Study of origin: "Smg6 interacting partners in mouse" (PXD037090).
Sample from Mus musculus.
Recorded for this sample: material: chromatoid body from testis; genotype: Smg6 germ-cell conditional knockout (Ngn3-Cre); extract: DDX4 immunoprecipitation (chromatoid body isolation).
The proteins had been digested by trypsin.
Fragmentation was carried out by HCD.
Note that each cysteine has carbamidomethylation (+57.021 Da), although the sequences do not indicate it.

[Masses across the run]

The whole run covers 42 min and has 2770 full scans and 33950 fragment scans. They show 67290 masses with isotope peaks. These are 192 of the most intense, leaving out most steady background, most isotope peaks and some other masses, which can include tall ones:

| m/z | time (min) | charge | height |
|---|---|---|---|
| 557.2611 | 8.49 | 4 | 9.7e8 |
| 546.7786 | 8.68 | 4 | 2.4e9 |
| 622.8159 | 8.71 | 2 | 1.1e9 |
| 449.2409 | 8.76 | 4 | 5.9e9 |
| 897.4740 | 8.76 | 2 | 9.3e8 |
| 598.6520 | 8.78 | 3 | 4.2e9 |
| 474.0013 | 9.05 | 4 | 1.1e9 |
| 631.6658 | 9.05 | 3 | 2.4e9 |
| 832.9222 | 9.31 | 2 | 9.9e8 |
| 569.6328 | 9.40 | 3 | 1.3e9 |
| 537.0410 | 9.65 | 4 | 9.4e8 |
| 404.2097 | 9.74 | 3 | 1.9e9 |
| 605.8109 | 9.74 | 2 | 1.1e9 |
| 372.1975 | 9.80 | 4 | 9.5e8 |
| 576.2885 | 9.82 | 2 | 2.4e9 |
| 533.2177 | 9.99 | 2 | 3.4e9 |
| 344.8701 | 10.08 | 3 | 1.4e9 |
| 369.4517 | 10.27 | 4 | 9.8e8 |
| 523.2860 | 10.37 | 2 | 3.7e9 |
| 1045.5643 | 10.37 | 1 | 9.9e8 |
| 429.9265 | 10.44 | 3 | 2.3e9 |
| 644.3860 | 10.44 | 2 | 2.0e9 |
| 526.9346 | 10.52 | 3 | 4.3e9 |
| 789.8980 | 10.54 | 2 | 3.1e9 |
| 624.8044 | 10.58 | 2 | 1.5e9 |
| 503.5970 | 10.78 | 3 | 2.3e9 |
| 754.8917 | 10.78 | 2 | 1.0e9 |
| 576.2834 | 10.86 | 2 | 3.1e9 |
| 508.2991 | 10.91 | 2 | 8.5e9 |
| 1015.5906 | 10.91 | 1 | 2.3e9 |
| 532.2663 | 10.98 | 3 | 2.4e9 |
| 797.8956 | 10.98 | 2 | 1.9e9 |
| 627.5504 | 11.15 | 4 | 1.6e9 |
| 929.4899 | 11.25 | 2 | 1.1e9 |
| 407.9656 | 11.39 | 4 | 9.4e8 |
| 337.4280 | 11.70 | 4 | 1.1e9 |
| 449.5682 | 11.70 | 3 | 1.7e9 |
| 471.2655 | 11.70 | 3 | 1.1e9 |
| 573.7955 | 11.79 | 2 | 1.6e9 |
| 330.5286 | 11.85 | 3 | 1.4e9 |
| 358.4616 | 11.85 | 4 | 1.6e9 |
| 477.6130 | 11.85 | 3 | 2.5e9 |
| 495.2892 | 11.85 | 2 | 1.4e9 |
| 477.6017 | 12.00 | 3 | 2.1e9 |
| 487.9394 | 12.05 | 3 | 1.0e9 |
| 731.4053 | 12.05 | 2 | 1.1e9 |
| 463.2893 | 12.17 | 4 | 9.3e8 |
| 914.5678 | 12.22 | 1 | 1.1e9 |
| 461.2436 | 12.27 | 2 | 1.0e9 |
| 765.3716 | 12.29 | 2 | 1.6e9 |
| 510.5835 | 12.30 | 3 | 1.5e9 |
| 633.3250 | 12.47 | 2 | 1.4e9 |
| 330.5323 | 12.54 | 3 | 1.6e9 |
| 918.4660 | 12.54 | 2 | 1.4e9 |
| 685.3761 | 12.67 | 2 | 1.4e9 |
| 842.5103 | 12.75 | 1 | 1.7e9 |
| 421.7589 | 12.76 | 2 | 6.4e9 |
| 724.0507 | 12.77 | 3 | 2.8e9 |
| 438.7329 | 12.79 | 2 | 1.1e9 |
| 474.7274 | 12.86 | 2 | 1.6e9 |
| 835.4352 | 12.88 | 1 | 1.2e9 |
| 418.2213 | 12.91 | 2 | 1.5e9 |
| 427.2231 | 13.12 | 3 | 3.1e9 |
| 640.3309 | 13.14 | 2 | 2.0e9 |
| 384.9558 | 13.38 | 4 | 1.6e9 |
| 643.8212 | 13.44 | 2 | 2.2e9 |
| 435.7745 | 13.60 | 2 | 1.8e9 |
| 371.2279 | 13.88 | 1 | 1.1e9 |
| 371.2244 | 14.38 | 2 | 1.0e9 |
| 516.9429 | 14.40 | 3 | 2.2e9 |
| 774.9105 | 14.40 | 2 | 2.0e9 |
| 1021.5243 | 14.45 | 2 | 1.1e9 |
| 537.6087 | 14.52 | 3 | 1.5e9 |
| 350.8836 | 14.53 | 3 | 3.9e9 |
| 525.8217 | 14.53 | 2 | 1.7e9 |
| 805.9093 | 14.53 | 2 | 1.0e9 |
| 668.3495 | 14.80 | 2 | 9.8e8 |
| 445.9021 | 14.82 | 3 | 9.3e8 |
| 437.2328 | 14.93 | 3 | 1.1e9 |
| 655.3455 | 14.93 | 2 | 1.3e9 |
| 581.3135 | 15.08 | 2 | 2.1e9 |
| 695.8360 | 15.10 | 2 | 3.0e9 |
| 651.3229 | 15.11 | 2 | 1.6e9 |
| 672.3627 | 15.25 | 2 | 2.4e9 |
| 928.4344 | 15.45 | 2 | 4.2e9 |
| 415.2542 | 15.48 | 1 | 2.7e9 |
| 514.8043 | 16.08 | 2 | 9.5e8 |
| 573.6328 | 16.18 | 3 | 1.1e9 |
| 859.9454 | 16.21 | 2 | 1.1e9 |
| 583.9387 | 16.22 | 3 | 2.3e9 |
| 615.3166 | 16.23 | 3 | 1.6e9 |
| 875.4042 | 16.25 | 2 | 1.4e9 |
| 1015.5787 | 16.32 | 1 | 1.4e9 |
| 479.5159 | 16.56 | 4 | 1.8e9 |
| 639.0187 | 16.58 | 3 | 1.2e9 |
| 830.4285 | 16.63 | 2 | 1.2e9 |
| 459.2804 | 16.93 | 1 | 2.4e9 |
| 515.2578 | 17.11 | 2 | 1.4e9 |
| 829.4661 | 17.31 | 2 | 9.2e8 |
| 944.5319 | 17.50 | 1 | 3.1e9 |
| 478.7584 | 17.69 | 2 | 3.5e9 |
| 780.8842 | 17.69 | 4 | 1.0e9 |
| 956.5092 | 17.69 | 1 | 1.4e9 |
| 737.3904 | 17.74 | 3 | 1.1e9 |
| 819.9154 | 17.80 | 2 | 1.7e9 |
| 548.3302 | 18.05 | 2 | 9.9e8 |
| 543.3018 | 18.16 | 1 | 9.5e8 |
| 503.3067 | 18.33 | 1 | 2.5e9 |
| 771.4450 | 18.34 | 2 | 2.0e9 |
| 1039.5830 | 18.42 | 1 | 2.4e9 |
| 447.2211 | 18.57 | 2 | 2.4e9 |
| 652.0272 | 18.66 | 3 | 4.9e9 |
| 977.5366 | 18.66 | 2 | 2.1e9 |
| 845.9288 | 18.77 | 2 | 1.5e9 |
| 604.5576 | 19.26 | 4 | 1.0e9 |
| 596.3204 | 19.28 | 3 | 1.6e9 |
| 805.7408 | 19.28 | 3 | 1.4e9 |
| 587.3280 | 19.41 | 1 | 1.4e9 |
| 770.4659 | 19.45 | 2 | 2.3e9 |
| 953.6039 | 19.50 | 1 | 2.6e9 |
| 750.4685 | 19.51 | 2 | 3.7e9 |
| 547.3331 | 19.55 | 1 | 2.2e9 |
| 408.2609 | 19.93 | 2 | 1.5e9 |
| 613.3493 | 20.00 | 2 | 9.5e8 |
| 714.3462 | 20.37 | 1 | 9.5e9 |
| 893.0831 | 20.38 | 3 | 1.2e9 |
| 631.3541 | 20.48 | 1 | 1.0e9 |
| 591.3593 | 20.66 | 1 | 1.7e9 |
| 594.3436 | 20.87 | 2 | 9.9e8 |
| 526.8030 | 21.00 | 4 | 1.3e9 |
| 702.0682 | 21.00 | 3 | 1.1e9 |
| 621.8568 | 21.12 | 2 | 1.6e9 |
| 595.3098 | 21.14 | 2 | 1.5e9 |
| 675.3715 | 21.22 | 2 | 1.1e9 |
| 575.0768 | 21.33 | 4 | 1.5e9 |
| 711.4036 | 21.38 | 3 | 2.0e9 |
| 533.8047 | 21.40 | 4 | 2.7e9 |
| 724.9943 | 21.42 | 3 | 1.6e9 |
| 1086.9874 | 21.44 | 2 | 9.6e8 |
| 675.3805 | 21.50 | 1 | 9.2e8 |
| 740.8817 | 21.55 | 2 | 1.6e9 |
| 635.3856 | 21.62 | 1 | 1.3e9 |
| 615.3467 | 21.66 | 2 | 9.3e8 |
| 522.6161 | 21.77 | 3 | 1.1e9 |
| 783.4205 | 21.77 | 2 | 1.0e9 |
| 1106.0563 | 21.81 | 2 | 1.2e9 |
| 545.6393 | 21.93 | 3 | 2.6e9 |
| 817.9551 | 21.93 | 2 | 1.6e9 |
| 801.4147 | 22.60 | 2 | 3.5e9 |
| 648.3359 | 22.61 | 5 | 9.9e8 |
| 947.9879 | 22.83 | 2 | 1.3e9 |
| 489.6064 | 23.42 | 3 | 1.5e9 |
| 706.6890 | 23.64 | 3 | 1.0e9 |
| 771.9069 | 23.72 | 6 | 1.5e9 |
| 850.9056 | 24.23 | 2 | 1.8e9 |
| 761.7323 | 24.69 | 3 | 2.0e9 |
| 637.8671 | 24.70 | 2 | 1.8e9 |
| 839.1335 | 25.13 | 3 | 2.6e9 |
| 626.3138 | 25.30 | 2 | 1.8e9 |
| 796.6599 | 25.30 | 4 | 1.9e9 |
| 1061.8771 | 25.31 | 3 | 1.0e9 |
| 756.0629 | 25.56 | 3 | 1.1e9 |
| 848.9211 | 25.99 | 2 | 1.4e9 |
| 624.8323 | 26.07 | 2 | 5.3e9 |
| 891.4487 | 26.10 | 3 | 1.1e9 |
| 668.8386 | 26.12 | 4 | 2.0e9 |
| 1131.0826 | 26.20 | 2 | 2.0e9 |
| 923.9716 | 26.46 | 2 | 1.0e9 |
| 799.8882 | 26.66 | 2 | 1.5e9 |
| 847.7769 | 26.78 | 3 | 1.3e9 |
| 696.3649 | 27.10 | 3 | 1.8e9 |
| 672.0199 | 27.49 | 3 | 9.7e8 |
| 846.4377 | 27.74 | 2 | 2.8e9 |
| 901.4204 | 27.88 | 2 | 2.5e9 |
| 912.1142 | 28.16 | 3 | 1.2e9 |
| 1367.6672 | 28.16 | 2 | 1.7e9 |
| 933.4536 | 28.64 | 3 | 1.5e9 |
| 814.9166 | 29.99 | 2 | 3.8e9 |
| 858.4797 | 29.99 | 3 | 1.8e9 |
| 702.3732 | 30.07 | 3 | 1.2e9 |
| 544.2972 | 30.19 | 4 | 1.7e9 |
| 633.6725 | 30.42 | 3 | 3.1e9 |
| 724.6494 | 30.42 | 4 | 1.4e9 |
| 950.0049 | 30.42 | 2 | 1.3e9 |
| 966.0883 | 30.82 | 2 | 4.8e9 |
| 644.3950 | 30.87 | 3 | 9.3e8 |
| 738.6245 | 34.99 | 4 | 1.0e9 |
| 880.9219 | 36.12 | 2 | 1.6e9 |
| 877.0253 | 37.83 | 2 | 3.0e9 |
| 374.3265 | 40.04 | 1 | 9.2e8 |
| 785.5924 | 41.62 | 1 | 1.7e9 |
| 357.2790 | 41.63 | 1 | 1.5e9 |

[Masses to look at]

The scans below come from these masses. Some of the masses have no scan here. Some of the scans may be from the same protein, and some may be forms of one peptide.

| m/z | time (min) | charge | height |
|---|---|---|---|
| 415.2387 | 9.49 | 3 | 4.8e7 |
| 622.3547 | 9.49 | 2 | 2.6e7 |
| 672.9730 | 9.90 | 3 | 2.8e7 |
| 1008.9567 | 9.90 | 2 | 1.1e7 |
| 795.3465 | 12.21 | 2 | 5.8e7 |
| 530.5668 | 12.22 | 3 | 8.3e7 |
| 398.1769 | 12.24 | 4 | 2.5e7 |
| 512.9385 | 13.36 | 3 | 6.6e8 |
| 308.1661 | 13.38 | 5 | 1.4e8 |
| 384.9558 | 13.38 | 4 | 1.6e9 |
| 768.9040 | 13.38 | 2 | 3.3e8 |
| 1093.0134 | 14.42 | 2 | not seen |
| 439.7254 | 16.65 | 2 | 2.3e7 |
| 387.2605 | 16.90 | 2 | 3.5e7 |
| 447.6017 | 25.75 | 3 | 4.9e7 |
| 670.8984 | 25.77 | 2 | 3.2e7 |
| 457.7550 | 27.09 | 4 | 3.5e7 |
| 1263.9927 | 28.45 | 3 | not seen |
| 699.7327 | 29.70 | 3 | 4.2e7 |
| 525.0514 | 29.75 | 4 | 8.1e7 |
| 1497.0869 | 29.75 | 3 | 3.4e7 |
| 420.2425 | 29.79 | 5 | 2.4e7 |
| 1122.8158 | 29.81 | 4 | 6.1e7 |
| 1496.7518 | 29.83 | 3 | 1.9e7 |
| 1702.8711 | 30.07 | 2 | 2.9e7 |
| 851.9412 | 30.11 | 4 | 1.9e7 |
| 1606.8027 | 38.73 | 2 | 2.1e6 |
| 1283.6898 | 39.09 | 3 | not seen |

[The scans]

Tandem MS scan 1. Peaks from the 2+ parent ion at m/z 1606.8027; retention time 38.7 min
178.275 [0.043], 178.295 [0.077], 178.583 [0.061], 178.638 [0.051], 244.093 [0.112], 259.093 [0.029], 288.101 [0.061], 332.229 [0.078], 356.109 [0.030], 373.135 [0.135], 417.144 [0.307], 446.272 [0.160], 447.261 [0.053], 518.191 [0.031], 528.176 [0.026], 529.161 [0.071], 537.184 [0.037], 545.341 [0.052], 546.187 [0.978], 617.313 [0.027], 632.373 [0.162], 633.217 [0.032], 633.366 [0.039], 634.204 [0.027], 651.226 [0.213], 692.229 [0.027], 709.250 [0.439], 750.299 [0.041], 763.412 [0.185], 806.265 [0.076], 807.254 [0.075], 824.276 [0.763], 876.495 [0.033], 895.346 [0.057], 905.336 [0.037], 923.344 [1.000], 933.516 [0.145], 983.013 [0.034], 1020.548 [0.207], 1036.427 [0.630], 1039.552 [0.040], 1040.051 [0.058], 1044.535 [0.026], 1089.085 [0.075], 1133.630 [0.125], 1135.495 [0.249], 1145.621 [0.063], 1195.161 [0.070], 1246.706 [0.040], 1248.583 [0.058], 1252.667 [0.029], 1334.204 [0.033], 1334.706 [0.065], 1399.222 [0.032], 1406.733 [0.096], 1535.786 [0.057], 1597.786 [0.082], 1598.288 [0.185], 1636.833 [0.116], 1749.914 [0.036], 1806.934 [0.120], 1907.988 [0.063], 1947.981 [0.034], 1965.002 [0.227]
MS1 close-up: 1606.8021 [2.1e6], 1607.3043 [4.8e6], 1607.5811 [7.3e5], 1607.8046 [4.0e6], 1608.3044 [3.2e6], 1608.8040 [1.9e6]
Sequence: (+42.01)-MNEEYDVIVLGTGLTECILSGIMSVNGKK, probability 99%
Ion assignments: y3 332.229; y4 446.272; y5 545.341; y6 632.373; y7 763.412; y8 876.495; y9 933.516; y10 1020.548; y11 1133.630; y12 1246.706; y13 1406.733; y14 1535.786; y15 1636.833; y16 1749.914; y17 1806.934; y18 1907.988; y19 1965.002; y19^2 983.013; y20^2 1039.552; y21^2 1089.085; y22^2 1145.621; y23^2 1195.161; y24^2 1252.667; y25^2 1334.204; b2 288.101; b3 417.144; b4 546.187; b5 709.250; b6 824.276; b7 923.344; b8 1036.427; b9 1135.495; b10 1248.583; y19-NH3 1947.981; b4-H2O 528.176; b4-NH3 529.161; b5-NH3 692.229; b6-H2O 806.265; b6-NH3 807.254; b7-H2O 905.336; a4 518.191; a7 895.346; parent-H2O^2 1597.786; parent-NH3^2 1598.288; int(NE) 244.093; int(EE) 259.093; int(NEE) 373.135; int(EEYD) 537.184; y20^2 isotope 1040.051; y25^2 isotope 1334.706

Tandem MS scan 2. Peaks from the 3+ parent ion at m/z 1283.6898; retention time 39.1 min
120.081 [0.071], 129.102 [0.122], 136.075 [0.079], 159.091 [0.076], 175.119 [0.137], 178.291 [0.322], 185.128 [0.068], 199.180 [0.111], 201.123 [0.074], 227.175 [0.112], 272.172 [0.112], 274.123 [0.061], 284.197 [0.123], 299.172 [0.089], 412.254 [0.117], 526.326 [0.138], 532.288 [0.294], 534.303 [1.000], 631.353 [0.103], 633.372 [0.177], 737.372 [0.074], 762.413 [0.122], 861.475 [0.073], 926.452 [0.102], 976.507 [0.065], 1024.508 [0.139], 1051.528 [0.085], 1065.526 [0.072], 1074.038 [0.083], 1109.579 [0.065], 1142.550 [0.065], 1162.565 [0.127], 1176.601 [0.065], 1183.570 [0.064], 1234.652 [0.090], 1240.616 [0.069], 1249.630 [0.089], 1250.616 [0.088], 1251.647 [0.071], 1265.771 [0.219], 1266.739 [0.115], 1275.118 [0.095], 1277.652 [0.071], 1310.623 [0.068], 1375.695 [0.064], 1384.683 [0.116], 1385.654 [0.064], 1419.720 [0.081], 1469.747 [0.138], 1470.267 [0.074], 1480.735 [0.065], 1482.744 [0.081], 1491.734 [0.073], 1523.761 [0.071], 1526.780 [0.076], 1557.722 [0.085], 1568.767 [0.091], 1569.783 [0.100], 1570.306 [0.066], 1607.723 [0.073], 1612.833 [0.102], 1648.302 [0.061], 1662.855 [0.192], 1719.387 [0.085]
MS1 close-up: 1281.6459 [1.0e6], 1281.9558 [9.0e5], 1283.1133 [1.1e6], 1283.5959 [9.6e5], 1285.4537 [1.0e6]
Sequence: LIGQIVSSITASLRFDGALN(+0.98)VDLTEFQTNLVPYPR, probability 65%
Ion assignments: y1 175.119; y2 272.172; y4 532.288; y5 631.353; y10 1234.652; y26^2 1469.747; y28^2 1569.783; y30^2 1662.855; y31^2 1719.387; b2 227.175; b3 284.197; b4 412.254; y22-NH3^2 1275.118; b13-NH3 1266.739; a2 199.180; int(IGQ) 299.172; imm F 120.081; imm Y 136.075

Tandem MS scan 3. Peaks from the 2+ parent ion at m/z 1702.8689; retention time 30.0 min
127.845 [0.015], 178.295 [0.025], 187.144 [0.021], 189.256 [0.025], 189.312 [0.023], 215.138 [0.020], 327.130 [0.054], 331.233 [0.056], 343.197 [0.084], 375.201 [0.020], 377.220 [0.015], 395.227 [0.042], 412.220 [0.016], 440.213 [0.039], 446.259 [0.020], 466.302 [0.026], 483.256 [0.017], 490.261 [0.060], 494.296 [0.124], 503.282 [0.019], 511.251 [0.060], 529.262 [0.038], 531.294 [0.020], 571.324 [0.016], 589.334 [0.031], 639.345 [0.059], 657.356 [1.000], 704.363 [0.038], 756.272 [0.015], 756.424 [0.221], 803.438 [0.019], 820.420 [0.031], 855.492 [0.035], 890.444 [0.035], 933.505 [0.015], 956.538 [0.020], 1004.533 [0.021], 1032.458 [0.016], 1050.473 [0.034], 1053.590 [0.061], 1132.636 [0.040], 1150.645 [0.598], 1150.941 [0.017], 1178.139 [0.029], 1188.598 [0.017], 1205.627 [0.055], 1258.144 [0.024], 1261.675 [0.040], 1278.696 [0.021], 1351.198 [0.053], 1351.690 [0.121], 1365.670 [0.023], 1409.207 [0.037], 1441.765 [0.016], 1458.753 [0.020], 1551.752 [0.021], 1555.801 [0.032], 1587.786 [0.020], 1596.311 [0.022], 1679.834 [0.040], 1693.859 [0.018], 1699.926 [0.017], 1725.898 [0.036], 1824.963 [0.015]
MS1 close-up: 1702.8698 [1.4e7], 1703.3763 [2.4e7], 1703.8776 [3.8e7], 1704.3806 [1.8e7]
Sequence: TIQFVDWCPTGFKVGINYQPPTVVPGGDLAK, probability 99%
Ion assignments: y3 331.233; y4 446.259; y5 503.282; y7 657.356; y8 756.424; y9 855.492; y10 956.538; y11 1053.590; y12 1150.645; y13 1278.696; y14 1441.765; y15 1555.801; y17 1725.898; y18 1824.963; y23^2 1178.139; y24^2 1258.144; y25^2 1351.198; b2 215.138; b3 343.197; b4 490.261; b5 589.334; b6 704.363; b7 890.444; b8 1050.473; b14 1679.834; y7-H2O 639.345; y12-H2O 1132.636; y13-NH3 1261.675; b5-H2O 571.324; b8-H2O 1032.458; a2 187.144; parent-H2O^2 1693.859; int(PGGD) 327.130; int(QFV) 375.201; int(PPTV) 395.227; int(PGGDL) 440.213; int(PPTVV) 494.296; int(PGGDLA) 511.251; int(PTGFK) 531.294; y25^2 isotope 1351.690

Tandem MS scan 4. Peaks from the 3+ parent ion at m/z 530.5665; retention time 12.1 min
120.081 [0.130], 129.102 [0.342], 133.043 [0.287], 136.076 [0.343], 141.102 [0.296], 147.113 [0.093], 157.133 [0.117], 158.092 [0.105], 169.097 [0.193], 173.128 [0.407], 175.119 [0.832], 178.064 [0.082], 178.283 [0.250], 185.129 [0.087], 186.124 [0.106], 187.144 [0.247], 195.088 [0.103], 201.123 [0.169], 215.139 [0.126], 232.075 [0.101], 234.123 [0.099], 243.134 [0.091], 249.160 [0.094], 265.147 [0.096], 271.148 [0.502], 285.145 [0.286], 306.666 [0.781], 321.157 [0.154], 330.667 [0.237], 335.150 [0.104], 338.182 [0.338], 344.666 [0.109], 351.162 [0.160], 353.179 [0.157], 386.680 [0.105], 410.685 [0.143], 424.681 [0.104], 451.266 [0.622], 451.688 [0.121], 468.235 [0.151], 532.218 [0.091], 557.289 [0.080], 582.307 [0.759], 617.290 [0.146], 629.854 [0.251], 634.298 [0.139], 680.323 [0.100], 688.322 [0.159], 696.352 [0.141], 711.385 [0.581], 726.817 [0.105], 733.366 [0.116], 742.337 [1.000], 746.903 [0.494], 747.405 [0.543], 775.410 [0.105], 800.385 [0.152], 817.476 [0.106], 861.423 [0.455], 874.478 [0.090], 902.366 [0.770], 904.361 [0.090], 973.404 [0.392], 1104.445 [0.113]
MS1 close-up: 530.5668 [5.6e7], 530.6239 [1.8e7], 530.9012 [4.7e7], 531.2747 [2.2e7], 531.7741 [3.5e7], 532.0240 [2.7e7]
Sequence: HGKYMACCMLYR, probability 99%
Ion assignments: y1 175.119; y2 338.182; y3 451.266; y4 582.307; y5 742.337; y6 902.366; y6^2 451.688; y7 973.404; y8 1104.445; y11^2 726.817; b2 195.088; b5 617.290; b6 688.322; b6^2 344.666; b7^2 424.681; y1-NH3 158.092; y2-NH3 321.157; b4-H2O 468.235; int(GK) 186.124; int(AC) 232.075; imm C(cam) 133.043; imm Y 136.076

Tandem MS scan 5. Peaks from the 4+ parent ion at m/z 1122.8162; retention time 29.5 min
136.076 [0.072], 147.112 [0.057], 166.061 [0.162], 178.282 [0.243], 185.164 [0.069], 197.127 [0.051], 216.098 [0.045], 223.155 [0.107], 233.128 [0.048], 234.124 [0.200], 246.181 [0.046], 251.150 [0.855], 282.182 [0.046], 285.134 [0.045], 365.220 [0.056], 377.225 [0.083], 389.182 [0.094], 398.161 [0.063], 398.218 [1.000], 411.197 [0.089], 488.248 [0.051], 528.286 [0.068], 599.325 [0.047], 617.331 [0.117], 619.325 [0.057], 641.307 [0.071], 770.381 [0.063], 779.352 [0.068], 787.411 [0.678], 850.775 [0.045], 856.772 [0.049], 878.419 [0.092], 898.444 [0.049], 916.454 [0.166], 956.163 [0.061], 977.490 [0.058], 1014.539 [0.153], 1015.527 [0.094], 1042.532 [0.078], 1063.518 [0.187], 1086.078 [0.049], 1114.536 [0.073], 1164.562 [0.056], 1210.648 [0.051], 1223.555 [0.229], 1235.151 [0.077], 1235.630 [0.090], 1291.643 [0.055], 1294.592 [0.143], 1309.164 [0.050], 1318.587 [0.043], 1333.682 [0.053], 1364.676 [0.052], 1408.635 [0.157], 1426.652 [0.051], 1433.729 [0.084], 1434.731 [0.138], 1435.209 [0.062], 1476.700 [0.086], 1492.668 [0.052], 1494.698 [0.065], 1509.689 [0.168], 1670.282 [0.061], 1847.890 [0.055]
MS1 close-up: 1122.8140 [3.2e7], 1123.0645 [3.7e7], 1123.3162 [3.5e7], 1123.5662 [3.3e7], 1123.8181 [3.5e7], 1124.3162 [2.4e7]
Sequence: IHFPLATYAPVISAEKAYHEQLSVAEITNACFEPANQMVK, probability 90%
Ion assignments: y1 147.112; y2 246.181; y3 377.225; y5 619.325; y7 787.411; y8 916.454; y9 1063.518; y10 1223.555; y11 1294.592; y12 1408.635; y13 1509.689; b2 251.150; b3 398.218; b9 1014.539; b11 1210.648; b26^2 1433.729; b26^3 956.163; y4-NH3 488.248; y7-NH3 770.381; y8-H2O 898.444; y13-NH3 1492.668; a2 223.155; int(PV) 197.127; int(TN) 216.098; int(PLA) 282.182; int(HF) 285.134; int(PANQ) 411.197; int(PLATYA) 617.331; int(PANQMV) 641.307; imm Y 136.076

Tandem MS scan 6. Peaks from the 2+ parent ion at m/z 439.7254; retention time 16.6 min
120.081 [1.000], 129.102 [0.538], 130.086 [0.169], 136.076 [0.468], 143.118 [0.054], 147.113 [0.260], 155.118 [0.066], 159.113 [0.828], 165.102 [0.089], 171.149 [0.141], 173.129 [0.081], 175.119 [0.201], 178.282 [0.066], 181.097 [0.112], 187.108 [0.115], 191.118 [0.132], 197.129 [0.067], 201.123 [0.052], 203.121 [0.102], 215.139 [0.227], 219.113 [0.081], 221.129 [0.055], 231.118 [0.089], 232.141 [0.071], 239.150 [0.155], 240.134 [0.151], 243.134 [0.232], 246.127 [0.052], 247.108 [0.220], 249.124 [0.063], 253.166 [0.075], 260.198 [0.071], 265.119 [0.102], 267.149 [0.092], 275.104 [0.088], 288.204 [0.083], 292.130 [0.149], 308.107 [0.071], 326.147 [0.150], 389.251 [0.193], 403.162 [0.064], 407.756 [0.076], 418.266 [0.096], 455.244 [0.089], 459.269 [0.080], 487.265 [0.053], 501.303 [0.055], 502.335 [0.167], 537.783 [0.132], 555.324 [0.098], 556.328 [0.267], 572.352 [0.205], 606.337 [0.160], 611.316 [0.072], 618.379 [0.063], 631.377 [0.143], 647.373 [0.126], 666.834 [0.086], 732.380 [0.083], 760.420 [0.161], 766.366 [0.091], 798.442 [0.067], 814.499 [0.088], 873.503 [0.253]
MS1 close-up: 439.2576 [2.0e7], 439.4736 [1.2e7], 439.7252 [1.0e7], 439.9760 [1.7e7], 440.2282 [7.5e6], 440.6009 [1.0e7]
Sequence: no reliable match

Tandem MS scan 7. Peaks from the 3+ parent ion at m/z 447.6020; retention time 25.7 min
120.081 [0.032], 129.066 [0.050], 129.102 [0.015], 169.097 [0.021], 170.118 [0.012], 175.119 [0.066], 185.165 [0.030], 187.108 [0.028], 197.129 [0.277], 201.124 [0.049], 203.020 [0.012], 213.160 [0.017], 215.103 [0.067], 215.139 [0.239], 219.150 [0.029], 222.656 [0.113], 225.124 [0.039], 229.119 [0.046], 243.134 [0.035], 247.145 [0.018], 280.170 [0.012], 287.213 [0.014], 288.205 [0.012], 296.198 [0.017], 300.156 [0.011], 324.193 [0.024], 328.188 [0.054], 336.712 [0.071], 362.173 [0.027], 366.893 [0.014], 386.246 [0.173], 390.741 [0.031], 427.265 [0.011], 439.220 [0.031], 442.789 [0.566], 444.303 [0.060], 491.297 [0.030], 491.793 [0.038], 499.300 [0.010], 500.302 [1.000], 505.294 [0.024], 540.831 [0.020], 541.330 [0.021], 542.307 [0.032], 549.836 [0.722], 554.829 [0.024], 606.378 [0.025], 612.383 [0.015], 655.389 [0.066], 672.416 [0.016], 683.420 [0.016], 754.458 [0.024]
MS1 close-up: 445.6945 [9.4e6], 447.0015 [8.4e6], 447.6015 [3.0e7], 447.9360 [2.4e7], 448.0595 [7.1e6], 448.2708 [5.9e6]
Sequence: EIVDLVLDRIR, probability 99%
Ion assignments: y1 175.119; y2 288.205; y3 444.303; y3^2 222.656; y4^2 280.170; y5 672.416; y5^2 336.712; y6^2 386.246; y7^2 442.789; y8^2 500.302; y9^2 549.836; y9^3 366.893; y10^2 606.378; b2 243.134; y4-NH3 542.307; y5-NH3 655.389; y6-NH3 754.458; y8-H2O^2 491.297; y8-NH3^2 491.793; y9-H2O^2 540.831; b2-H2O 225.124; b3-H2O 324.193; b4-H2O 439.220; a2 215.139; int(IV-CO) 185.165; int(VD-CO) 187.108; int(DL-CO) 201.124; int(IV) 213.160; int(VD) 215.103; int(DL) 229.119; int(IVD) 328.188; y9-H2O^2 isotope 541.330

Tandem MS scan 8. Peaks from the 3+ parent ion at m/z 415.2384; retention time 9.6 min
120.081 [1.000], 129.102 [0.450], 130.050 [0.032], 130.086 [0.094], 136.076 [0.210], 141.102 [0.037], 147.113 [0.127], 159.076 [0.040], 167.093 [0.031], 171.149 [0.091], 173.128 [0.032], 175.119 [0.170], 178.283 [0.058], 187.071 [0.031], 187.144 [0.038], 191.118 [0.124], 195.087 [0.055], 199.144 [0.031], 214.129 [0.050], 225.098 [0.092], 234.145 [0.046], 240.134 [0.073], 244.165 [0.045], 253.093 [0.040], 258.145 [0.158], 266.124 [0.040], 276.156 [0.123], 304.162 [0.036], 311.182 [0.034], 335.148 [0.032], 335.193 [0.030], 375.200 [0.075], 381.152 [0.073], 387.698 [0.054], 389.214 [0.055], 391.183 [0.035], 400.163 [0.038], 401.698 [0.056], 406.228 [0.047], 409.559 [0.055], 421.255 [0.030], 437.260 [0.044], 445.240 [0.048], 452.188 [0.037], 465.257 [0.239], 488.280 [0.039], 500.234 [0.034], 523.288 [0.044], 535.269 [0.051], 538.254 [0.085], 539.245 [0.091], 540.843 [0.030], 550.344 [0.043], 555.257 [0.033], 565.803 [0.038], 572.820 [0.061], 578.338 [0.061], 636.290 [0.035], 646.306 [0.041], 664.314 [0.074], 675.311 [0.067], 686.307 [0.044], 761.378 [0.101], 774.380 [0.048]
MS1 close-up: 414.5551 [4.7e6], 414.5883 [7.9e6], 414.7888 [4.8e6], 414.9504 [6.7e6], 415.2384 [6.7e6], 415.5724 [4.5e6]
Sequence: VVGVKSEGEIAR, probability 90%
Ion assignments: y1 175.119; y4 488.280; y7 761.378; y8^2 445.240; y10^2 523.288; y11^2 572.820; b2 199.144; a2 171.149; parent-NH3^3 409.559

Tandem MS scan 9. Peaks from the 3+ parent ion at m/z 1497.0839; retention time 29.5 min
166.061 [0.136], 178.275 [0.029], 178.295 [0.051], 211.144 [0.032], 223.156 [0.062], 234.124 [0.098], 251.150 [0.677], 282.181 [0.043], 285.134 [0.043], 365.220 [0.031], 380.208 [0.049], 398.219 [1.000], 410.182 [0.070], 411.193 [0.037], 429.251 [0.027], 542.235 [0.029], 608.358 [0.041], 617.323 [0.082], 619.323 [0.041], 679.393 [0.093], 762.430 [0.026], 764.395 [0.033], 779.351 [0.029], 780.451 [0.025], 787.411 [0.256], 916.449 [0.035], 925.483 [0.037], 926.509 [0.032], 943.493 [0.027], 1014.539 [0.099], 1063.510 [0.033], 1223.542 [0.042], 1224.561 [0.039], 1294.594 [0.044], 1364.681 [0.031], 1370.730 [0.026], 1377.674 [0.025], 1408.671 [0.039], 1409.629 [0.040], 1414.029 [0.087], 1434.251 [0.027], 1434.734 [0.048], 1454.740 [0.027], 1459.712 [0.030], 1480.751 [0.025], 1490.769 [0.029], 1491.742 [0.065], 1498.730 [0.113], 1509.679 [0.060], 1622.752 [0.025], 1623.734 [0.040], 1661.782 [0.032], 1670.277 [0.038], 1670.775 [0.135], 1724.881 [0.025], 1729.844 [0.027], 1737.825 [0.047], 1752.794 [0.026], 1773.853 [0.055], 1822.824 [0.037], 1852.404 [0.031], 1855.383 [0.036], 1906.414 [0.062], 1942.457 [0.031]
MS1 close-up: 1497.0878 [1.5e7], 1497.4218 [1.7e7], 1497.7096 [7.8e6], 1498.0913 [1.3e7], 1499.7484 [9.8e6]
Sequence: IHFPLATYAPVISAEKAYHEQ(+0.98)LSVAEITNACFEPANQMVK, probability 35% / IHFPLATYAPVISAEKAYHEQLSVAEITNACFEPANQMVK with an M+1 precursor, probability 35% / IHFPLATYAPVISAEKAYHEQLSVAEITN(+0.98)ACFEPANQMVK, probability 5%
Ion assignments under the best match: y5 619.323; y7 787.411; y8 916.449; y9 1063.510; y10 1223.542; y11 1294.594; y13 1509.679; y14 1622.752; y16 1822.824; y32^2 1773.853; y33^2 1855.383; b2 251.150; b3 398.219; b5 608.358; b6 679.393; b7 780.451; b8 943.493; b9 1014.539; b26^2 1434.251; b27^2 1490.769; y31-NH3^2 1729.844; b3-H2O 380.208; b7-H2O 762.430; b8-H2O 925.483; a2 223.156; int(PL) 211.144; int(PLA) 282.181; int(HF) 285.134; int(FPLA) 429.251; int(PANQM) 542.235

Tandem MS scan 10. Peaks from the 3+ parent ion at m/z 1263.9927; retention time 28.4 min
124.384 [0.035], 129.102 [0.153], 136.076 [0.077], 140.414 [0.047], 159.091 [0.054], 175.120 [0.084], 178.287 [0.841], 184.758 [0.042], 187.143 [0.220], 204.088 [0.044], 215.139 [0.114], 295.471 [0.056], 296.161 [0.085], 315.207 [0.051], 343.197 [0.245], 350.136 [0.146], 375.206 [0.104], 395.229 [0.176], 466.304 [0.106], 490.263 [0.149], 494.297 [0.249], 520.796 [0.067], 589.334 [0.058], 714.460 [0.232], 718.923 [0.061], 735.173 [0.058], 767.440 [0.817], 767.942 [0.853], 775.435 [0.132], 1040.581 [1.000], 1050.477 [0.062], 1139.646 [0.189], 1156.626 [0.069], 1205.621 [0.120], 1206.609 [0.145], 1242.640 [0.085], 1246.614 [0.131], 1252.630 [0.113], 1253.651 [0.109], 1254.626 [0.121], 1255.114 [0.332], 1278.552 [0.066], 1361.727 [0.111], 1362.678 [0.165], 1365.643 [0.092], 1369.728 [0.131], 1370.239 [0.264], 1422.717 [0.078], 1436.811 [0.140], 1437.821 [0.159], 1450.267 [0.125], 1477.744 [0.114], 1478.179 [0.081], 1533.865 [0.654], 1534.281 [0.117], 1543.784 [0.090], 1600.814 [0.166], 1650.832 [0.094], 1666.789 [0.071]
Sequence: TIQFVDWCPTGFKVGIN(+0.98)YQPPTVVPGGDLAKVQR with an M+1 precursor, probability 65% / TIQFVDWCPTGFKVGINYQ(+0.98)PPTVVPGGDLAKVQR with an M+1 precursor, probability 20%
Ion assignments under the best match: y1 175.120; y6 714.460; y10 1040.581; y10^2 520.796; y11 1139.646; y14 1436.811; y14^2 718.923; y15 1533.865; y15^2 767.440; y26^2 1370.239; y27^2 1450.267; y29^2 1600.814; b2 215.139; b3 343.197; b4 490.263; b5 589.334; b8 1050.477; y26-NH3^2 1361.727; y28-H2O^2 1534.281; a2 187.143; a3 315.207; int(PPT) 296.161; int(PPTV) 395.229; int(PPTVV) 494.297; imm Y 136.076; imm W 159.091; y15^2 isotope 767.942; y14 isotope 1437.821

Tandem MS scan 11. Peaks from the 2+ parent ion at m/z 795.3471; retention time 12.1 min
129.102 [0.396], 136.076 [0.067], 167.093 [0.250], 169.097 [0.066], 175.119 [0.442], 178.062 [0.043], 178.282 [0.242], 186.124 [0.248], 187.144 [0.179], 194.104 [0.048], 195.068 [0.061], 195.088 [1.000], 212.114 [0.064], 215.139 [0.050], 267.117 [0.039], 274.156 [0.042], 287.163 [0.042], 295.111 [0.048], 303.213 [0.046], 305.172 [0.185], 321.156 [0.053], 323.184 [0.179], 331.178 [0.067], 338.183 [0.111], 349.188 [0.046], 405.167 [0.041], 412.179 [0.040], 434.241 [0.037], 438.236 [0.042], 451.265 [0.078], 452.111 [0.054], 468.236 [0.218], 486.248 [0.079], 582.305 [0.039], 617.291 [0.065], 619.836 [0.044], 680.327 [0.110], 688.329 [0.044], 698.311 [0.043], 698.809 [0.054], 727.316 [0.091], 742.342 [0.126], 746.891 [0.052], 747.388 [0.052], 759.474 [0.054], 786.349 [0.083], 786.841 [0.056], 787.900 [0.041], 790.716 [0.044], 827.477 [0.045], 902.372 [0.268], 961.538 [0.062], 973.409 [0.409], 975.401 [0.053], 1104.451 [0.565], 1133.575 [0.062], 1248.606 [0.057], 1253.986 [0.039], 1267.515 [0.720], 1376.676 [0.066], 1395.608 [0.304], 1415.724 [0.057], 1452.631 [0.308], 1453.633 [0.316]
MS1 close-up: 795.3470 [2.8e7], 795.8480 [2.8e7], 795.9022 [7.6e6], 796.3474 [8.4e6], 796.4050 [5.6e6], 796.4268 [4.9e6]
The same neutral mass as scan 4, at another charge and at about the same time. Shared peaks include that scan's y1, y2, y3, y4, y5, y6, y7 and y8.
Sequence: HGKYMACCMLYR, probability 99%
Ion assignments: y1 175.119; y2 338.183; y3 451.265; y4 582.305; y5 742.342; y6 902.372; y7 973.409; y8 1104.451; y9 1267.515; y10 1395.608; y10^2 698.311; y11 1452.631; b2 195.088; b3 323.184; b4 486.248; b5 617.291; b6 688.329; y2-NH3 321.156; y3-NH3 434.241; b3-H2O 305.172; b4-H2O 468.236; a2 167.093; parent-H2O^2 786.349; parent-NH3^2 786.841; int(GK) 186.124; int(YM-CO) 267.117; int(YM) 295.111; int(GKY) 349.188; int(CML) 405.167; int(CCM) 452.111; imm Y 136.076; y10^2 isotope 698.809; y11 isotope 1453.633

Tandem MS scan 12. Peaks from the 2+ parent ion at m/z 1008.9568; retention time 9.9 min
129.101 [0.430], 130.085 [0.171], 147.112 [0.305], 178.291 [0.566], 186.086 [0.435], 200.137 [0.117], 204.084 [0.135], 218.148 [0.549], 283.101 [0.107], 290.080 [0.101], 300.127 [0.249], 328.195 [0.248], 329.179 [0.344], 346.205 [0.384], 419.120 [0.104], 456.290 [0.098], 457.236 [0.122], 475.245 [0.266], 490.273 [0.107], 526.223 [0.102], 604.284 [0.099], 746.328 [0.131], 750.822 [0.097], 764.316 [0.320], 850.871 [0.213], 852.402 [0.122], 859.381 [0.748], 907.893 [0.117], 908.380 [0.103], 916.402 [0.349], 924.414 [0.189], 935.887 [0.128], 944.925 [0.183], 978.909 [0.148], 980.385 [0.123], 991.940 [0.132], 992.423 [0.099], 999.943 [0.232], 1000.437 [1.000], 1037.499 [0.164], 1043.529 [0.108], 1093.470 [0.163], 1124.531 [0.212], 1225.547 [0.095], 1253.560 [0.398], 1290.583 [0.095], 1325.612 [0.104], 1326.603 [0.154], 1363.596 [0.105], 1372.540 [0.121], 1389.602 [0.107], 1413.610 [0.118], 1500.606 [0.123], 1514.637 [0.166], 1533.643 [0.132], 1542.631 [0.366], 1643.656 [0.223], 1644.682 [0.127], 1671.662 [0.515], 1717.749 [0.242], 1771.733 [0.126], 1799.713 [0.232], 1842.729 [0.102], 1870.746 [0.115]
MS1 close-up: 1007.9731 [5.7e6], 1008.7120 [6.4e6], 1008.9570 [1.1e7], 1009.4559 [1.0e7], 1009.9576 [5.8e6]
Sequence: ANNPEQNRLSECEEQAK, probability 99%
Ion assignments: y1 147.112; y2 218.148; y3 346.205; y4 475.245; y5 604.284; y6 764.316; y8 980.385; y9 1093.470; y11 1363.596; y12^2 746.328; y14 1717.749; y14^2 859.381; y15^2 916.402; b2 186.086; b3 300.127; b5 526.223; b8 924.414; b9 1037.499; b10 1124.531; b11 1253.560; b12 1413.610; b13 1542.631; b14 1671.662; b15 1799.713; b16 1870.746; b16^2 935.887; y1-H2O 129.101; y1-NH3 130.085; y2-H2O 200.137; y3-H2O 328.195; y3-NH3 329.179; y4-H2O 457.236; y14-NH3^2 850.871; y15-NH3^2 907.893; b3-NH3 283.101; a13 1514.637; a15 1771.733; parent-H2O^2 999.943; parent-NH3^2 1000.437; int(ECE) 419.120

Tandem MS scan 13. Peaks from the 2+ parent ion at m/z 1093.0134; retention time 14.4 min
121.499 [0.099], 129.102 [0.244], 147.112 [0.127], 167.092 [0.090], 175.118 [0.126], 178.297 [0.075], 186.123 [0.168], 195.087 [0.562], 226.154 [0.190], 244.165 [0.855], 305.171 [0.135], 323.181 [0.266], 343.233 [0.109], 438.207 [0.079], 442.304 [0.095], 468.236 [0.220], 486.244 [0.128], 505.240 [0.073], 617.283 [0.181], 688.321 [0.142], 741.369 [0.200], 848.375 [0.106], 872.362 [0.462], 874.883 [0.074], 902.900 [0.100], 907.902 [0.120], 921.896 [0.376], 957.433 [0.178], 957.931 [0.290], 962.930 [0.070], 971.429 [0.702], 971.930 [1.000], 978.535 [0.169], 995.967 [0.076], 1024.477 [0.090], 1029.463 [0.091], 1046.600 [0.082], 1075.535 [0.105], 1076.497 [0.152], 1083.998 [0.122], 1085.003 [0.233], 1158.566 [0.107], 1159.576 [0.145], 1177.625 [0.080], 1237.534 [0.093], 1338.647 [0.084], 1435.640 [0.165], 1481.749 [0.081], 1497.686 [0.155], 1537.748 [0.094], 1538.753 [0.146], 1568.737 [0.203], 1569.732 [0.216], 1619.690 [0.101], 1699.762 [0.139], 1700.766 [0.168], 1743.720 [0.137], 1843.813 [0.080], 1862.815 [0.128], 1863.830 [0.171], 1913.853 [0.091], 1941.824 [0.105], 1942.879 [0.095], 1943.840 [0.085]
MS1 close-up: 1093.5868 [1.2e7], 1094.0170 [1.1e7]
Against scan 11, this peptide measures about 595.33 Da heavier. Recurring here: that scan's b2, b3, b4, b5 and b6. Shifted by that mass: scan 11's y3 to 1046.600 (y9 here), y4 to 1177.625 (y10 here), y6 to 1497.686 (y12 here), y7 to 1568.737 (y13 here), y8 to 1699.762 (y14 here).
Sequence: HGKYMACCMLYRGDVVPK, probability 99%
Ion assignments: y1 147.112; y2 244.165; y3 343.233; y4 442.304; y9 1046.600; y10 1177.625; y12 1497.686; y13 1568.737; y14 1699.762; y15 1862.815; y16^2 995.967; y17^2 1024.477; b2 195.087; b3 323.181; b4 486.244; b5 617.283; b6 688.321; b14 1743.720; b14^2 872.362; b15^2 921.896; b16^2 971.429; y1-H2O 129.102; y2-H2O 226.154; b3-H2O 305.171; b4-H2O 468.236; a2 167.092; parent-H2O^2 1083.998; int(GK) 186.123; b16^2 isotope 971.930; y13 isotope 1569.732; y14 isotope 1700.766; y15 isotope 1863.830

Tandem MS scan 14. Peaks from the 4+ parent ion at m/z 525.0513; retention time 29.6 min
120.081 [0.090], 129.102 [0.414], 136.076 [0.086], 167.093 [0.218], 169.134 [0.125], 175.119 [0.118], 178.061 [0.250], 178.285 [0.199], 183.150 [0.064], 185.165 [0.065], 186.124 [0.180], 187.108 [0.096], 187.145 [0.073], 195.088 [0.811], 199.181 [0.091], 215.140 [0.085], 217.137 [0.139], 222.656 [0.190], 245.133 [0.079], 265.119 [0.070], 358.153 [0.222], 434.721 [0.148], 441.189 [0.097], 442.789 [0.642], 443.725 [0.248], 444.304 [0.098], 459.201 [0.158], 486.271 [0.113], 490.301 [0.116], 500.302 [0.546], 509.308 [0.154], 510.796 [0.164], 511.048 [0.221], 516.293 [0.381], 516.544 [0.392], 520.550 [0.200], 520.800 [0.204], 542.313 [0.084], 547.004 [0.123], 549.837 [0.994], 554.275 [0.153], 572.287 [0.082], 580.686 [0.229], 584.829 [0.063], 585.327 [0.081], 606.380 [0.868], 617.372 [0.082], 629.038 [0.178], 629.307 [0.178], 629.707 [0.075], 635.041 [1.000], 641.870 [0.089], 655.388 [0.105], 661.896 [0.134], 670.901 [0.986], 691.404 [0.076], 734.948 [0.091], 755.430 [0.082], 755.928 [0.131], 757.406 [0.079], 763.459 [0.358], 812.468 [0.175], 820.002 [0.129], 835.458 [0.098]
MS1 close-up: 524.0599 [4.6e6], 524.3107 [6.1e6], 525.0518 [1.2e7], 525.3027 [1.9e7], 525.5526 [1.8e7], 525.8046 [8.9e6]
Against scan 7, this peptide measures about 756.39 Da heavier. Shared peaks include scan 7's y1, y3, y3^2, y7^2, y8^2, y9^2 and y10^2.
Sequence: GHYTIGKEIVDLVLDRIR, probability 99%
Ion assignments: y1 175.119; y3 444.304; y3^2 222.656; y7^2 442.789; y8^2 500.302; y9^2 549.837; y10^2 606.380; y11^2 670.901; y12^2 734.948; y12^3 490.301; y13^2 763.459; y13^3 509.308; y14^2 820.002; y14^3 547.004; y15^3 580.686; y16^3 635.041; y17^4 510.796; b2 195.088; b3 358.153; b4 459.201; b5 572.287; b6 629.307; b7 757.406; b8^2 443.725; y5-NH3 655.388; y11-H2O^2 661.896; b4-H2O 441.189; b5-H2O 554.275; b8-H2O^2 434.721; a2 167.093; parent-H2O^4 520.550; parent-NH3^4 520.800; int(GK) 186.124; int(TI-CO) 187.145; int(TI) 215.140; int(YT) 265.119; imm Y 136.076; y17^4 isotope 511.048

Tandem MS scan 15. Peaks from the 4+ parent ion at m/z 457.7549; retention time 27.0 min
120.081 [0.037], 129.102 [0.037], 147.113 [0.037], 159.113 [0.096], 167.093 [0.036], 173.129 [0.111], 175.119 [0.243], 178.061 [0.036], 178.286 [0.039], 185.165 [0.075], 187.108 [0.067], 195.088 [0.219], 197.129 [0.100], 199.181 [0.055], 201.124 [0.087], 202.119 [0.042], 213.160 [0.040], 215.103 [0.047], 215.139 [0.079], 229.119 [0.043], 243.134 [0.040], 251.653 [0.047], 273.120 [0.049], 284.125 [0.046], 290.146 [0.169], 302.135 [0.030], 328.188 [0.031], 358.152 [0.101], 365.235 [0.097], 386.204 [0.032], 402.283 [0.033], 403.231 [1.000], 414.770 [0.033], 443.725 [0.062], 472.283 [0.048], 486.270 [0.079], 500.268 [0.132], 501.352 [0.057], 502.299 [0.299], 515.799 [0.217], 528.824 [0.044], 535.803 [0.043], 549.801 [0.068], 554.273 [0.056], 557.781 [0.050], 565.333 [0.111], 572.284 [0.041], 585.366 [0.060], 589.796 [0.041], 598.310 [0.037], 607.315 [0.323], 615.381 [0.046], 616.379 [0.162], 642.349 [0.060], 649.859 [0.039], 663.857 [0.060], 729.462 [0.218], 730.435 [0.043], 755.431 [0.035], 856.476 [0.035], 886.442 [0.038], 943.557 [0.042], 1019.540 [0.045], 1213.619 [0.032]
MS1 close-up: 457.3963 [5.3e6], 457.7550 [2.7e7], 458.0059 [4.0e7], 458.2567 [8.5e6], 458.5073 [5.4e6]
Compared with scan 14, the neutral mass is about 269.19 Da lighter. Shared peaks include scan 14's b2, b3, b5, b8^2 and y1.
Sequence: GHYTIGKEIVDLVLDR, probability 99%
Ion assignments: y1 175.119; y2 290.146; y3 403.231; y3^2 202.119; y4 502.299; y4^2 251.653; y5 615.381; b2 195.088; b3 358.152; b5 572.284; b8 886.442; b8^2 443.725; b9^2 500.268; b10^2 549.801; b11 1213.619; b11^2 607.315; b12^2 663.857; y2-NH3 273.120; y3-NH3 386.204; b5-H2O 554.273; b11-H2O^2 598.310; a2 167.093; int(IV-CO) 185.165; int(VD-CO) 187.108; int(TI-H2O) 197.129; int(DL-CO) 201.124; int(IV) 213.160; int(VD) 215.103; int(TI) 215.139; int(DL) 229.119; int(EI) 243.134; int(IVD) 328.188

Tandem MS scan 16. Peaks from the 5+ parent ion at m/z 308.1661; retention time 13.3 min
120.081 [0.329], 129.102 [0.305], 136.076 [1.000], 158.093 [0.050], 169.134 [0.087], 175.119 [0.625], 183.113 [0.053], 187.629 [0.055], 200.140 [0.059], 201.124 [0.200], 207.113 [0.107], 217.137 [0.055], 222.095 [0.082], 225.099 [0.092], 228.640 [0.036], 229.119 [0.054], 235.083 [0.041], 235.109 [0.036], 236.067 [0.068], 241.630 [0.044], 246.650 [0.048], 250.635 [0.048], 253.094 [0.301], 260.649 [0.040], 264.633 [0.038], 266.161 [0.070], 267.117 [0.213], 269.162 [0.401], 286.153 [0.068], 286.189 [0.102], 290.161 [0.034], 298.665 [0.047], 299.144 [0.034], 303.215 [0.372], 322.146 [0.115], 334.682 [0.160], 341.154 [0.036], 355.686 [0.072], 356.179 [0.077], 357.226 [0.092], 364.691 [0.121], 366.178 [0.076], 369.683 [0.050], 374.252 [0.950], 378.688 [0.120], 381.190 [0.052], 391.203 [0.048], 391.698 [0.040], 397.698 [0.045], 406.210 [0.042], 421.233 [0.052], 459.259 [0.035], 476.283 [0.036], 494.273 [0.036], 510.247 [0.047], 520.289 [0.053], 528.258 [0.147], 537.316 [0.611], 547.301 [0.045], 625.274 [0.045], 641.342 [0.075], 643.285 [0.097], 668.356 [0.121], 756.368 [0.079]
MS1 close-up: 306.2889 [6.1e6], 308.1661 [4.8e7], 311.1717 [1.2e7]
Sequence: LDHKFDLMYAKR, probability 99%
Ion assignments: y1 175.119; y2 303.215; y3 374.252; y3^2 187.629; y4 537.316; y4^2 269.162; y5 668.356; y5^2 334.682; b2 229.119; b3 366.178; b4 494.273; b5 641.342; b6 756.368; b6^2 378.688; y1-NH3 158.093; y2-NH3 286.189; y3-NH3 357.226; y4-NH3 520.289; y4-NH3^2 260.649; b6-H2O^2 369.683; a2 201.124; int(AK) 200.140; int(YA-CO) 207.113; int(DH-CO) 225.099; int(YA) 235.109; int(DH) 253.094; int(HK) 266.161; int(DHK) 381.190; int(DHKF) 528.258; imm F 120.081; imm Y 136.076

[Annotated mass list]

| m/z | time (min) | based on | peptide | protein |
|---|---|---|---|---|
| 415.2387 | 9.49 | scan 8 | VVGVKSEGEIAR | Gdi2 |
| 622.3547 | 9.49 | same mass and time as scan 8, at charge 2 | VVGVKSEGEIAR | Gdi2 |
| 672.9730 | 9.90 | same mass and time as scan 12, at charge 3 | ANNPEQNRLSECEEQAK | Snd1 |
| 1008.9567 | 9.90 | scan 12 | ANNPEQNRLSECEEQAK | Snd1 |
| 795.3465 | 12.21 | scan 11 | HGKYMACCMLYR | Tuba3a (or a close relative) |
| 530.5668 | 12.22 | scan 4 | HGKYMACCMLYR | Tuba3a (or a close relative) |
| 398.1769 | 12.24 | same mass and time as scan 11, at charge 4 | HGKYMACCMLYR | Tuba3a (or a close relative) |
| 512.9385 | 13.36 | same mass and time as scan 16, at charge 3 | LDHKFDLMYAKR | Tuba3a (or a close relative) |
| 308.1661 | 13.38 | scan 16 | LDHKFDLMYAKR | Tuba3a (or a close relative) |
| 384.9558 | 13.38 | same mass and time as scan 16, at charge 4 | LDHKFDLMYAKR | Tuba3a (or a close relative) |
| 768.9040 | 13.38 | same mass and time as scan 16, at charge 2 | LDHKFDLMYAKR | Tuba3a (or a close relative) |
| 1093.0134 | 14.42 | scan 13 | HGKYMACCMLYRGDVVPK | Tuba3a (or a close relative) |
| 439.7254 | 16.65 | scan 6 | unlabelled | - |
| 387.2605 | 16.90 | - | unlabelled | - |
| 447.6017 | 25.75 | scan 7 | EIVDLVLDRIR | Tuba3a |
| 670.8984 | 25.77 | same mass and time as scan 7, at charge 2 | EIVDLVLDRIR | Tuba3a |
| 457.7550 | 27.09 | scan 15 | GHYTIGKEIVDLVLDR | Tuba3a |
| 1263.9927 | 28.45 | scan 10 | TIQFVDWCPTGFKVGIN(+0.98)YQPPTVVPGGDLAKVQR with an M+1 precursor (uncertain) | Tuba3a (or a close relative) |
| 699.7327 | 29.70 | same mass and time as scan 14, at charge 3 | GHYTIGKEIVDLVLDRIR | Tuba3a |
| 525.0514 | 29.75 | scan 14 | GHYTIGKEIVDLVLDRIR | Tuba3a |
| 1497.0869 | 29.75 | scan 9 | IHFPLATYAPVISAEKAYHEQ(+0.98)LSVAEITNACFEPANQMVK (only a guess) | Tuba3a (or a close relative), if the peptide is right |
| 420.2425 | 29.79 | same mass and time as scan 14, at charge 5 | GHYTIGKEIVDLVLDRIR | Tuba3a |
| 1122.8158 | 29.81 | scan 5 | IHFPLATYAPVISAEKAYHEQLSVAEITNACFEPANQMVK | Tuba3a (or a close relative) |
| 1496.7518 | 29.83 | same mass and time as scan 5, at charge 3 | IHFPLATYAPVISAEKAYHEQLSVAEITNACFEPANQMVK | Tuba3a (or a close relative) |
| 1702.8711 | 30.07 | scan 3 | TIQFVDWCPTGFKVGINYQPPTVVPGGDLAK | Tuba3a (or a close relative) |
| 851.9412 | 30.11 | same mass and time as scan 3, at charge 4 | TIQFVDWCPTGFKVGINYQPPTVVPGGDLAK | Tuba3a (or a close relative) |
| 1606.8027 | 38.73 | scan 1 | (+42.01)-MNEEYDVIVLGTGLTECILSGIMSVNGKK | Gdi2 |
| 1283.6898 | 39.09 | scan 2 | LIGQIVSSITASLRFDGALN(+0.98)VDLTEFQTNLVPYPR (uncertain) | Tuba3a (or a close relative), if the peptide is right |

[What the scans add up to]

- Scans 1 and 8: 2 peptides of Rab GDP dissociation inhibitor beta (Gdi2, Q61598). These scans cover residues 1-29 and 265-276 of its 445 residues.
- Scans 3, 4, 5, 7, 10, 11, 13, 14, 15 and 16: 9 peptides of Tubulin alpha-3 chain (Tuba3a, P05214). These scans cover residues 106-123, 265-304, 309-326, 340-373 and 391-402 of its 450 residues. 6 of the peptides could also come from a close relative. Scans 2 and 9 may belong here too.